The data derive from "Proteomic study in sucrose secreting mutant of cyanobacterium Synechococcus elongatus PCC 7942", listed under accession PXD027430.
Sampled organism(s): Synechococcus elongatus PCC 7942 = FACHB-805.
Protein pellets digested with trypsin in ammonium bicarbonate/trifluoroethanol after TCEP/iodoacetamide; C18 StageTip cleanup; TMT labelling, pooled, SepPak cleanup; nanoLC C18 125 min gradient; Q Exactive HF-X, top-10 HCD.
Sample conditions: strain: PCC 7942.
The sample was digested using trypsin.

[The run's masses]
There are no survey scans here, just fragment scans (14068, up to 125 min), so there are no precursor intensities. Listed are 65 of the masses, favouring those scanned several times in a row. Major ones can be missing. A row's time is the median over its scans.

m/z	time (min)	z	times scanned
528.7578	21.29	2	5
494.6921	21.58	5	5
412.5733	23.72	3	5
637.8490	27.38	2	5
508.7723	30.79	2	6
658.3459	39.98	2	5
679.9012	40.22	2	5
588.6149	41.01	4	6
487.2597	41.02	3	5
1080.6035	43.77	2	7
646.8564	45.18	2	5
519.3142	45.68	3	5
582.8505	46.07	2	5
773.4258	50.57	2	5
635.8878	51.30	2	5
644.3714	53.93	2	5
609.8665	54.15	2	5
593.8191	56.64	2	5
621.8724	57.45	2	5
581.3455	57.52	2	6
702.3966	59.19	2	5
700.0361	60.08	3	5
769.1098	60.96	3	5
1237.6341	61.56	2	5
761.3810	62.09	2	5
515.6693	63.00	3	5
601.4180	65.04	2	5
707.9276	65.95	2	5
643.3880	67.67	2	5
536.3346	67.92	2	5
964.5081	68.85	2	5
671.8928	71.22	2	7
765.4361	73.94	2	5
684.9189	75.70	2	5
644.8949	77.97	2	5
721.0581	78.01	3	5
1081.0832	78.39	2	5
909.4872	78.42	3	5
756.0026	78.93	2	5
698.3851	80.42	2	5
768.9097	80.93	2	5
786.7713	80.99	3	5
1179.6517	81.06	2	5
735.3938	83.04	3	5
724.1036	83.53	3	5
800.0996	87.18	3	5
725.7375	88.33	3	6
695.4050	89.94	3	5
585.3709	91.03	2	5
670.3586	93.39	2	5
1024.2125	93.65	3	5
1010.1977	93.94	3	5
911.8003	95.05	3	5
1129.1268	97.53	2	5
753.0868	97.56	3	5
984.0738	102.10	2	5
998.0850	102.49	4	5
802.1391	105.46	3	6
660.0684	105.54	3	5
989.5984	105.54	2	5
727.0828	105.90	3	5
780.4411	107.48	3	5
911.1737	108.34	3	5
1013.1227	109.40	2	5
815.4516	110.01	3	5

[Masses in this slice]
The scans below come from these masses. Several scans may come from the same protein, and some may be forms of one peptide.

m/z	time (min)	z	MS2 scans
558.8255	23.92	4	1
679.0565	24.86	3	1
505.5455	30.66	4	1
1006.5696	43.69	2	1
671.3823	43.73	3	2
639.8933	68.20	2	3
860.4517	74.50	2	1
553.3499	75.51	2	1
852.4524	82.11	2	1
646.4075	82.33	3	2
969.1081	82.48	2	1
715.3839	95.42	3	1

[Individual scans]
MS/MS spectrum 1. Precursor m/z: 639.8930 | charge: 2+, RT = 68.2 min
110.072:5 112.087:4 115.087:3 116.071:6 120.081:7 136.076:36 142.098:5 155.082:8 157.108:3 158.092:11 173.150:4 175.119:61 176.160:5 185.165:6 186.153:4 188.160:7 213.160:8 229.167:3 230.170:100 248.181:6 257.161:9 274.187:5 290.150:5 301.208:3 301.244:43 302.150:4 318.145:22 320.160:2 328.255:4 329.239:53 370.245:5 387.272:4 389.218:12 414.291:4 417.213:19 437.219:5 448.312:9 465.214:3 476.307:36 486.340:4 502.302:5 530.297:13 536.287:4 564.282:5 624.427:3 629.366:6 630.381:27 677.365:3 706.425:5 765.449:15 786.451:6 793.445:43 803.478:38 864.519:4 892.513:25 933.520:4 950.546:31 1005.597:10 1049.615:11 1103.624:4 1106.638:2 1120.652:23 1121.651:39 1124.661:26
Fragment assignments: y1 (175.119), y2 (274.187), y3 (387.272), y4 (486.340), y6 (706.425), y7 (803.478), y8 (950.546), b1 (329.239), b2 (476.307), b4 (630.381), b5 (793.445), b6 (892.513), b7 (1005.597), y1-H2O (157.108), y1-NH3 (158.092), y2-NH3 (257.161), y3-NH3 (370.245), y7-NH3 (786.451), y8-NH3 (933.520), a1 (301.244), a2 (448.312), a5 (765.449), a6 (864.519), PG internal (155.082), VL-CO internal (185.165), VL internal (213.160), FPG internal (302.150), PGY internal (318.145), GYV internal (320.160), PGYV internal (417.213), FPGY internal (465.214), PGYVL internal (530.297), PGYVLV internal (629.366), imm(R-NH3) (112.087), imm(F) (120.081), imm(Y) (136.076), cleaved tag (230.170)
Hits:
1. [+229.1629]-VFPGYVLVR, 99%
From: Transcription termination/antitermination protein NusG (nusG, Q31QK2)

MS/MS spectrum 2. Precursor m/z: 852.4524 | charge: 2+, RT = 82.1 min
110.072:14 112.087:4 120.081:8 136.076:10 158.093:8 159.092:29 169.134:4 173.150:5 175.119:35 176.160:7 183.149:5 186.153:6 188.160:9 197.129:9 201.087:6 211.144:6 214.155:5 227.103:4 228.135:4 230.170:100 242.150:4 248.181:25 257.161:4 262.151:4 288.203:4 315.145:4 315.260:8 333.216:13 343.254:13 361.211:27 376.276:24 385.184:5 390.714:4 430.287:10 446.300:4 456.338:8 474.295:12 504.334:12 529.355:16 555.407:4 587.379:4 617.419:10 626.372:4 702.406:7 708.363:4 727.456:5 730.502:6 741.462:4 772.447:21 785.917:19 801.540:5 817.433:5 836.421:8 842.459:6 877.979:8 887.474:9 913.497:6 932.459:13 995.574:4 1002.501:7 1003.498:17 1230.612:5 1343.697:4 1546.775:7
Fragment assignments: y1 (175.119), y6 (772.447), y7 (887.474), y8 (1002.501), y10 (1230.612), y11 (1343.697), b1 (361.211), b2 (474.295), b3 (587.379), b4 (702.406), b5 (817.433), b6 (932.459), b7 (1003.498), y1-NH3 (158.093), y2-NH3 (257.161), a1 (333.216), a2 (446.300), imm(R-NH3) (112.087), imm(W) (159.092), cleaved tag (230.170)
Hits:
1. [+229.1629]-MILDDDAWQIVR, 99%
From: Transcription termination/antitermination protein NusG (nusG, Q31QK2)
Apparently also in the isolation window: [+229.1629]-LLVGDREVQESDLAALLQK[+229.1629] (3+), giving y1 (376.276), b2 (456.338), y2 (504.334), b3 (555.407), y3 (617.419), b5 (727.456), y4 (730.502), y5 (801.540)

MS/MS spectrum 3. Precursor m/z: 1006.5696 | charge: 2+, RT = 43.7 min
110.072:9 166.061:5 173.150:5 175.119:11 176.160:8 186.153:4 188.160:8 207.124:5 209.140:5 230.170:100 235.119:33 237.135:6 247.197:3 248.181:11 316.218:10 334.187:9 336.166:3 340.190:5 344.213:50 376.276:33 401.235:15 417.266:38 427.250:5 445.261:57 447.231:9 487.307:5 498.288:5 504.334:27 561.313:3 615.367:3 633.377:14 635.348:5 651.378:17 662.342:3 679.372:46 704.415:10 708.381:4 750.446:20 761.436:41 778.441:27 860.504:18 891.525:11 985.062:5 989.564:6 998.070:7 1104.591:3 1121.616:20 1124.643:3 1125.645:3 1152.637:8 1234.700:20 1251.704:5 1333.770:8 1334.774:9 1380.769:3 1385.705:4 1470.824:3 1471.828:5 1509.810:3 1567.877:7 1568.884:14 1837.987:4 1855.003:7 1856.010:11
Fragment assignments: y1 (376.276), y2 (504.334), y3 (633.377), y4 (704.415), y5 (761.436), y6 (860.504), y8 (1121.616), y8 2+ (561.313), y9 (1234.700), y10 (1333.770), y11 (1470.824), y12 (1567.877), b1 (344.213), b2 (445.261), b4 (679.372), b5 (778.441), b6 (891.525), b8 (1152.637), b9 (1251.704), y2-NH3 (487.307), y3-H2O (615.367), y7-H2O (989.564), y8-NH3 (1104.591), b2-H2O (427.250), b4-NH3 (662.342), a1 (316.218), a2 (417.266), a4 (651.378), a5 (750.446), a8 (1124.643), PH-CO internal (207.124), HV-CO internal (209.140), PH internal (235.119), HV internal (237.135), PHV internal (334.187), TPH internal (336.166), PHVINF internal (708.381), imm(H) (110.072), cleaved tag (230.170), a8 iso1 (1125.645), y10 iso1 (1334.774), y11 iso1 (1471.828)
Hits:
1. [+229.1629]-NTPHVINFVGAEQK[+229.1629], 99%
From: Transcription termination/antitermination protein NusG (nusG, Q31QK2)

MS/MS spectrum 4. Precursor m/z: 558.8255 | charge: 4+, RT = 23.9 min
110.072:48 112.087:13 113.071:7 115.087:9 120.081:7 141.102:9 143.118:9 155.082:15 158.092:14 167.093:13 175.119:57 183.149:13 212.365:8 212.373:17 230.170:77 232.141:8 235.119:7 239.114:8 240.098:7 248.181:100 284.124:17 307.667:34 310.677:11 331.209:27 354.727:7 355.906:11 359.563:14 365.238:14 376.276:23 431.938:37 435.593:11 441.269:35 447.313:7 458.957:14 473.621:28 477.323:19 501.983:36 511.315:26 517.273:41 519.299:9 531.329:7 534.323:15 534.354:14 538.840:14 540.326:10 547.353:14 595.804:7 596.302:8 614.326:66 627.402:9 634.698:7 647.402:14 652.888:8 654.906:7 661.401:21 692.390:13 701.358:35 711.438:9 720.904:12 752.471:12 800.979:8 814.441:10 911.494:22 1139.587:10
Fragment assignments: y1 (175.119), y2 (232.141), y3 (331.209), y5 (517.273), y6 (614.326), y6 2+ (307.667), y7 (701.358), y8 (814.441), y9 (911.494), y11 (1139.587), b6 2+ (547.353), b6 3+ (365.238), b8 2+ (661.401), b8 3+ (441.269), b9 3+ (473.621), b10 3+ (511.315), b11 3+ (540.326), b14 3+ (634.698), y1-NH3 (158.092), b4-NH3 2+ (310.677), b6-NH3 2+ (538.840), b8-NH3 2+ (652.888), b11-H2O 2+ (800.979), PG internal (155.082), PGE internal (284.124), imm(H) (110.072), imm(R-NH3) (112.087), cleaved tag (230.170)
Hits:
1. [+229.1629]-GRGHVK[+229.1629]PMPLSPGEVGR, 99%
From: Transcription termination/antitermination protein NusG (nusG, Q31QK2)

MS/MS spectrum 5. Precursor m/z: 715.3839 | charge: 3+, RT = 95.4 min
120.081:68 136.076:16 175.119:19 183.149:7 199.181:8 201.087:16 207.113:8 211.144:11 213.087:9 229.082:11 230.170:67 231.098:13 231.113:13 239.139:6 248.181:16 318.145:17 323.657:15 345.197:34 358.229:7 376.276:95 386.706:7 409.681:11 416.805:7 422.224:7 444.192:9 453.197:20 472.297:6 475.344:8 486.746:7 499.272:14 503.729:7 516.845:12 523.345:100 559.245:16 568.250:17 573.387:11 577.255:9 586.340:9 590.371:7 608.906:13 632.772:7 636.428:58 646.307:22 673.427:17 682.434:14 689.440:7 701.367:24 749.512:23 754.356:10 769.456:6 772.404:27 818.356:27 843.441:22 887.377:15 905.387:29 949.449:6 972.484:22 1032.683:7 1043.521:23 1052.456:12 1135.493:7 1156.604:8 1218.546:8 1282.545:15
Fragment assignments: y1 (376.276), y2 (523.345), y3 (636.428), y4 (749.512), b1 (345.197), b3 (499.272), b4 (646.307), b6 (818.356), b7 (905.387), b8 (1052.456), b10 (1282.545), y13-NH3 2+ (843.441), b6-CH4SO (754.356), b7-H2O (887.377), b9-H2O (1135.493), b10-CH4SO (1218.546), TE-H2O internal (213.087), TE internal (231.098), imm(F) (120.081), cleaved tag (230.170)
Hits:
1. [+229.1629]-DPGM[+15.9949]GDSFTELLLFK[+229.1629], 99%
From: VCBS (Synpcc7942_1287, Q31NQ2)

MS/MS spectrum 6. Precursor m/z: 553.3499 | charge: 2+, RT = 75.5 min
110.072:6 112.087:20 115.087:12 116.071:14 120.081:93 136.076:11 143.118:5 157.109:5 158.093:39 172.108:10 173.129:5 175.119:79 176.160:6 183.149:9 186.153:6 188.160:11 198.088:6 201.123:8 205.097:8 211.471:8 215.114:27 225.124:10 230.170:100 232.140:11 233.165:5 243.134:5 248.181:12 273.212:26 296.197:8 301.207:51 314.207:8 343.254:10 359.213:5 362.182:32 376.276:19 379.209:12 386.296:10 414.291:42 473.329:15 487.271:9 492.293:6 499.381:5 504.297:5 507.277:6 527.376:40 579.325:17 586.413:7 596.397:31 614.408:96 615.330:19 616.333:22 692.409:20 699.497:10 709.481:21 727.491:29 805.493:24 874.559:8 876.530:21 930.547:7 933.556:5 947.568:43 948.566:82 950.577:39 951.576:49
Fragment assignments: y1 (175.119), y2 (232.140), y3 (379.209), y4 (492.293), y5 (579.325), y6 (692.409), y7 (805.493), b1 (301.207), b2 (414.291), b3 (527.376), b4 (614.408), b5 (727.491), b6 (874.559), y1-H2O (157.109), y1-NH3 (158.093), y2-NH3 (215.114), y3-NH3 (362.182), b4-H2O (596.397), b5-H2O (709.481), a1 (273.212), a2 (386.296), a3 (499.381), a4 (586.413), a5 (699.497), LS-CO internal (173.129), LS internal (201.123), FG internal (205.097), LLS-H2O internal (296.197), LLS internal (314.207), imm(R-NH3) (112.087), imm(F) (120.081), cleaved tag (230.170)
Hits:
1. [+229.1629]-ALLSIFGR, 99%
From: Transcription termination/antitermination protein NusG (nusG, Q31QK2)

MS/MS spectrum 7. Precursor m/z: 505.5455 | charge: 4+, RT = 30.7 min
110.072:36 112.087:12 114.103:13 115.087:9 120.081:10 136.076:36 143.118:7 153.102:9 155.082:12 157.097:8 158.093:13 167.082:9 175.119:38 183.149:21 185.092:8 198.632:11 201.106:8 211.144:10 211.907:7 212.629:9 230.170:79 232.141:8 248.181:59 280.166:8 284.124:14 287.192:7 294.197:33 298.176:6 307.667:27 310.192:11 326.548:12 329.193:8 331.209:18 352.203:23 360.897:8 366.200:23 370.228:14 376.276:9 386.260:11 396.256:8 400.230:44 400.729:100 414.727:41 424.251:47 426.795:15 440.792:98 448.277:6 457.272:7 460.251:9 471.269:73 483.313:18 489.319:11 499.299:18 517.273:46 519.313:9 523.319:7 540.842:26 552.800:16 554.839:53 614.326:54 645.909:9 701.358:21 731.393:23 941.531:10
Compared with scan 4, this peptide measures about 213.12 Da lighter. Shared peaks include scan 4's y1, y2, y3, y5, y6, y6 2+ and y7. Shifted by that mass, divided by the ion's charge: scan 4's b6 2+ to 440.792 (b4 2+ here), b6 3+ to 294.197 (b4 3+ here), b8 2+ to 554.839 (b6 2+ here), b8 3+ to 370.228 (b6 3+ here).
Fragment assignments: y1 (175.119), y2 (232.141), y3 (331.209), y4 (460.251), y5 (517.273), y6 (614.326), y6 2+ (307.667), y7 (701.358), b1 (287.192), b2 (424.251), b2 2+ (212.629), b3 (523.319), b4 2+ (440.792), b4 3+ (294.197), b5 2+ (489.319), b5 3+ (326.548), b6 2+ (554.839), b6 3+ (370.228), y1-NH3 (158.093), a2 (396.256), PLS-H2O internal (280.166), PGE internal (284.124), PLS internal (298.176), imm(H) (110.072), imm(R-NH3) (112.087), cleaved tag (230.170)
Hits:
1. [+229.1629]-GHVK[+229.1629]PMPLSPGEVGR, 99%
From: Transcription termination/antitermination protein NusG (nusG, Q31QK2)

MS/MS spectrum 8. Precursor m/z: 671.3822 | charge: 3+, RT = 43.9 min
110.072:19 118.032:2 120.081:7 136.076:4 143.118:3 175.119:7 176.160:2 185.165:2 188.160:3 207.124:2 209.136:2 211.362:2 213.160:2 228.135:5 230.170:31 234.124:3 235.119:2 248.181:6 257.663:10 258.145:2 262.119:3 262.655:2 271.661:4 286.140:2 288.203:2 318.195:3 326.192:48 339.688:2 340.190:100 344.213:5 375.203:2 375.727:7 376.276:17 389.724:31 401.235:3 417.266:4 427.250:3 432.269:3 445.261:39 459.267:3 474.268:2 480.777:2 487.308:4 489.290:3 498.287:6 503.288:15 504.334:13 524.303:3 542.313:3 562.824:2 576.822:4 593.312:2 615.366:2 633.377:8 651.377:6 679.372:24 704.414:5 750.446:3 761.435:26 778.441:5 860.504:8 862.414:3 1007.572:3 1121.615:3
The same neutral mass as scan 3, at another charge and at about the same time. Shared peaks include scan 3's b5, y1, y2, y3, y4, y5, y6 and y8.
Fragment assignments: y1 (376.276), y2 (504.334), y3 (633.377), y4 (704.414), y5 (761.435), y6 (860.504), y7 (1007.572), y8 (1121.615), b1 (344.213), b2 (445.261), b3 (542.313), b4 (679.372), b4 2+ (340.190), b5 (778.441), b5 2+ (389.724), b7 2+ (503.288), b8 2+ (576.822), y2-NH3 (487.308), y3-H2O (615.366), b2-H2O (427.250), b3-H2O (524.303), a2 (417.266), a4 (651.377), a5 (750.446), VI-CO internal (185.165), PH-CO internal (207.124), VI internal (213.160), IN internal (228.135), NF-CO internal (234.124), PH internal (235.119), NF internal (262.119), INF internal (375.203), VINF internal (474.268), imm(H) (110.072), imm(F) (120.081), cleaved tag (230.170)
Hits:
1. [+229.1629]-NTPHVINFVGAEQK[+229.1629], 99%
From: Transcription termination/antitermination protein NusG (nusG, Q31QK2)

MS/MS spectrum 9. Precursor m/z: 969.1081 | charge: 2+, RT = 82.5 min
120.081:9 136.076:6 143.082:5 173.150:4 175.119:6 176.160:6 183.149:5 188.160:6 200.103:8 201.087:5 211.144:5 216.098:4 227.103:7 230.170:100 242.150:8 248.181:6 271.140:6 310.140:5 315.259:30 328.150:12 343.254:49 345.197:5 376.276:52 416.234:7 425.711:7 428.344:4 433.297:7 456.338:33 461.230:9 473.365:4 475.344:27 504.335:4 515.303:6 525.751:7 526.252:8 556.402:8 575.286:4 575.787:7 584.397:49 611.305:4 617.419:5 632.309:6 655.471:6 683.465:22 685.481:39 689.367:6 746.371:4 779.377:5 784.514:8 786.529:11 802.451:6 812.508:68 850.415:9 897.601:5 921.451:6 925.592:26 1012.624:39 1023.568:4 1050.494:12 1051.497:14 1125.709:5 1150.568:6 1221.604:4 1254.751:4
Fragment assignments: y1 (376.276), y2 (475.344), y4 (685.481), y5 (786.529), y7 (1012.624), y8 (1125.709), y9 (1254.751), b1 (343.254), b2 (456.338), b3 (584.397), b4 (683.465), b5 (812.508), b6 (925.592), a1 (315.259), a2 (428.344), a3 (556.402), a4 (655.471), a5 (784.514), a6 (897.601), IP-CO internal (183.149), IP internal (211.144), PE internal (227.103), LQ internal (242.150), PET-H2O internal (310.140), PET internal (328.150), cleaved tag (230.170)
Hits:
1. [+229.1629]-ILQVEIPETPIVK[+229.1629], 99%
From: Transcription termination/antitermination protein NusG (nusG, Q31QK2)
Apparently also in the isolation window: [+229.1629]-DAVSSLIAGYDLAGK[+229.1629] (2+), giving b2 (416.234), y2 (433.297), y3 (504.335), b3 (515.303), y4 (617.419), b5 (689.367), b6 (802.451), y8 (1023.568)

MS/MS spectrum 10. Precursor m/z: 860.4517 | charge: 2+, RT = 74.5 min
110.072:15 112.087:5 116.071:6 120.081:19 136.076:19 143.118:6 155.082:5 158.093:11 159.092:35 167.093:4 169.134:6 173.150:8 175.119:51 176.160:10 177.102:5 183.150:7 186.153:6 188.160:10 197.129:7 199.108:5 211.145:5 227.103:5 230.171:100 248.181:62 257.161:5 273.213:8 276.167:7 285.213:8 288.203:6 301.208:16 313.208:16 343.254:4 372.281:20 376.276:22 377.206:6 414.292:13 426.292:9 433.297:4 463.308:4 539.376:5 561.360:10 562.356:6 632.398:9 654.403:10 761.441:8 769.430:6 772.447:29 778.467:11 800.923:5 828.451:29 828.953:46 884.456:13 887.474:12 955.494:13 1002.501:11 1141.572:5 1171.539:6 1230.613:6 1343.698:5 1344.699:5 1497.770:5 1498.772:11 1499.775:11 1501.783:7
Compared with scan 2, this peptide measures about 16.00 Da heavier. Recurring here: scan 2's y1, y6, y7, y8, y10 and y11. Shifted by that mass: scan 2's b1 to 377.206.
Fragment assignments: y1 (175.119), y6 (772.447), y7 (887.474), y8 (1002.501), y10 (1230.613), y11 (1343.698), b1 (377.206), y1-NH3 (158.093), y2-NH3 (257.161), b2-CH4SO (426.292), b3-CH4SO (539.376), b4-CH4SO (654.403), b5-CH4SO (769.430), b6-CH4SO (884.456), b7-CH4SO (955.494), b8-CH4SO (1141.572), precursor-CH4SO 2+ (828.451), imm(R-NH3) (112.087), imm(W) (159.092), cleaved tag (230.171), precursor-CH4SO 2+ iso1 (828.953), y11 iso1 (1344.699)
Hits:
1. [+229.1629]-M[+15.9949]ILDDDAWQIVR, 99%
From: Transcription termination/antitermination protein NusG (nusG, Q31QK2)

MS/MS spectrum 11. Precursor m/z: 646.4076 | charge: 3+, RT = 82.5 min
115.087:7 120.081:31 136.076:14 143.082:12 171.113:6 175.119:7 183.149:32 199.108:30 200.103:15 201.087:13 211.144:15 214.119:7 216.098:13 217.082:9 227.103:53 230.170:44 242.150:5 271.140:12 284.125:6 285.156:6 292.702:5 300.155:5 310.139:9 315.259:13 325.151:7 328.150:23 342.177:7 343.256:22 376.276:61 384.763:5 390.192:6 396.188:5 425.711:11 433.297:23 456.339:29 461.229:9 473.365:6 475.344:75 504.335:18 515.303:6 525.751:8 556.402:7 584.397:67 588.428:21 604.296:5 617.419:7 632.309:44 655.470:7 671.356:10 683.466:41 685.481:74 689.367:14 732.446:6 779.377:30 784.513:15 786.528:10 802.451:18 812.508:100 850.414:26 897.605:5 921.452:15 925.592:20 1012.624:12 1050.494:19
Same neutral mass as scan 9, at another charge and at about the same time. The peaks in common include scan 9's b4, b5, b6, y1, y2, y4, y5 and y7.
Fragment assignments: y1 (376.276), y2 (475.344), y3 (588.428), y4 (685.481), y5 (786.528), y7 (1012.624), b1 (343.256), b2 (456.339), b3 (584.397), b4 (683.466), b5 (812.508), b6 (925.592), y5-H2O 2+ (384.763), a1 (315.259), a3 (556.402), a4 (655.470), a5 (784.513), TP-CO internal (171.113), IP-CO internal (183.149), TP internal (199.108), IP internal (211.144), PE internal (227.103), LQ internal (242.150), PET-H2O internal (310.139), PET internal (328.150), cleaved tag (230.170)
Hits:
1. [+229.1629]-ILQVEIPETPIVK[+229.1629], 99%
From: Transcription termination/antitermination protein NusG (nusG, Q31QK2)
Apparently also in the isolation window: [+229.1629]-DAVSSLIAGYDLAGK[+229.1629] (3+), giving y2 (433.297), y3 (504.335), b3 (515.303), y4 (617.419), b5 (689.367), y5 (732.446), b6 (802.451)

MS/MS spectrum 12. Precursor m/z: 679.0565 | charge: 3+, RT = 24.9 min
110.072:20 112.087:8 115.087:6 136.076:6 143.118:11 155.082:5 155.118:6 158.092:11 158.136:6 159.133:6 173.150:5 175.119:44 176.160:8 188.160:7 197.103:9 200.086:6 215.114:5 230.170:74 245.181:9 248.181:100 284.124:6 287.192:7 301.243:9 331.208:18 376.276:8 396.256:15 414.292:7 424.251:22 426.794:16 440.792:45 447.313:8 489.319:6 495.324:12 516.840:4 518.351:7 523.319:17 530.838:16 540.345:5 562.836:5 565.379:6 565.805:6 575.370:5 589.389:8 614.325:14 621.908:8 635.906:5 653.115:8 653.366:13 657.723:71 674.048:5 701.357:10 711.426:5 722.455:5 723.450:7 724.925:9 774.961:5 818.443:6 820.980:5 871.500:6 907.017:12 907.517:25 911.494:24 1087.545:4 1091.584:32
Against scan 7, the neutral mass is about 15.99 Da heavier. Shared peaks include that scan's b2, b3, b4 2+, b5 2+, y1, y3, y6 and y7. Moved by the same mass, divided by the ion's charge: that scan's b6 2+ to 562.836.
Fragment assignments: y1 (175.119), y3 (331.208), y6 (614.325), y7 (701.357), y9 (911.494), b1 (287.192), b2 (424.251), b3 (523.319), b4 2+ (440.792), b5 2+ (489.319), b6 2+ (562.836), b9 2+ (711.426), y1-NH3 (158.092), y2-NH3 (215.114), y11-CH4SO (1091.584), a2 (396.256), a3 (495.324), precursor-CH4SO 3+ (657.723), PGE internal (284.124), imm(H) (110.072), imm(R-NH3) (112.087), cleaved tag (230.170)
Hits:
1. [+229.1629]-GHVK[+229.1629]PM[+15.9949]PLSPGEVGR, 99%
From: Transcription termination/antitermination protein NusG (nusG, Q31QK2)

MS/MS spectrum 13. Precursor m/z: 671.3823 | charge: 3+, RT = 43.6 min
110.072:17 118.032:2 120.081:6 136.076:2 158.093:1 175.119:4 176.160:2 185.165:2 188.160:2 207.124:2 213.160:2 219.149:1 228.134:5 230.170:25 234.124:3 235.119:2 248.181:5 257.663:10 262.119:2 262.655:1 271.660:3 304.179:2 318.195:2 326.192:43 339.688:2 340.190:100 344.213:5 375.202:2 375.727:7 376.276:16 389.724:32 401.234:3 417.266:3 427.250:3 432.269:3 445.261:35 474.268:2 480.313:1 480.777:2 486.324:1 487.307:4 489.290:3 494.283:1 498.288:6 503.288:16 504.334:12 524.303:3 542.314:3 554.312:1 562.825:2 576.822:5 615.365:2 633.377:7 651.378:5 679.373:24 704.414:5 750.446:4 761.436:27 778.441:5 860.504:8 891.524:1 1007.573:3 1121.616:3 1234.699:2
Same precursor as scan 8 and at about the same time. The peaks in common include scan 8's y1, y2, y3, y4, y5, y6, y7 and y8.
Fragment assignments: y1 (376.276), y2 (504.334), y3 (633.377), y4 (704.414), y5 (761.436), y6 (860.504), y7 (1007.573), y8 (1121.616), y9 (1234.699), b1 (344.213), b2 (445.261), b3 (542.314), b4 (679.373), b4 2+ (340.190), b5 (778.441), b5 2+ (389.724), b6 (891.524), b7 2+ (503.288), b8 2+ (576.822), y2-H2O (486.324), y2-NH3 (487.307), y3-H2O (615.365), b2-H2O (427.250), b3-H2O (524.303), b7-H2O 2+ (494.283), a2 (417.266), a4 (651.378), a5 (750.446), VI-CO internal (185.165), PH-CO internal (207.124), VI internal (213.160), IN internal (228.134), NF-CO internal (234.124), PH internal (235.119), NF internal (262.119), INF internal (375.202), VINF internal (474.268), imm(H) (110.072), imm(F) (120.081), cleaved tag (230.170)
Hits:
1. [+229.1629]-NTPHVINFVGAEQK[+229.1629], 99%
From: Transcription termination/antitermination protein NusG (nusG, Q31QK2)

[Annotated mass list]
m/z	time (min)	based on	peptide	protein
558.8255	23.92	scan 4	[+229.1629]-GRGHVK[+229.1629]PMPLSPGEVGR	nusG
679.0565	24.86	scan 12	[+229.1629]-GHVK[+229.1629]PM[+15.9949]PLSPGEVGR	nusG
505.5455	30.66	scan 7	[+229.1629]-GHVK[+229.1629]PMPLSPGEVGR	nusG
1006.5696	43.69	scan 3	[+229.1629]-NTPHVINFVGAEQK[+229.1629]	nusG
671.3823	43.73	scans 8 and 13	[+229.1629]-NTPHVINFVGAEQK[+229.1629]	nusG
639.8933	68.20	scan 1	[+229.1629]-VFPGYVLVR	nusG
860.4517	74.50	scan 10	[+229.1629]-M[+15.9949]ILDDDAWQIVR	nusG
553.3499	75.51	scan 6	[+229.1629]-ALLSIFGR	nusG
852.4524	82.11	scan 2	[+229.1629]-MILDDDAWQIVR	nusG
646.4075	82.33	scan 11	[+229.1629]-ILQVEIPETPIVK[+229.1629]	nusG
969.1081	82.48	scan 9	[+229.1629]-ILQVEIPETPIVK[+229.1629]	nusG
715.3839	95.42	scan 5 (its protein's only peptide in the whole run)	[+229.1629]-DPGM[+15.9949]GDSFTELLLFK[+229.1629]	VCBS (Q31NQ2) (rests on one peptide)

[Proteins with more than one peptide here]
- Scans 1, 2, 3, 4, 6, 7, 8, 9, 10, 11, 12 and 13: 7 peptides of Transcription termination/antitermination protein NusG (nusG, Q31QK2). These scans cover residues 53-65, 79-113, 119-135 and 183-190 of its 205 residues.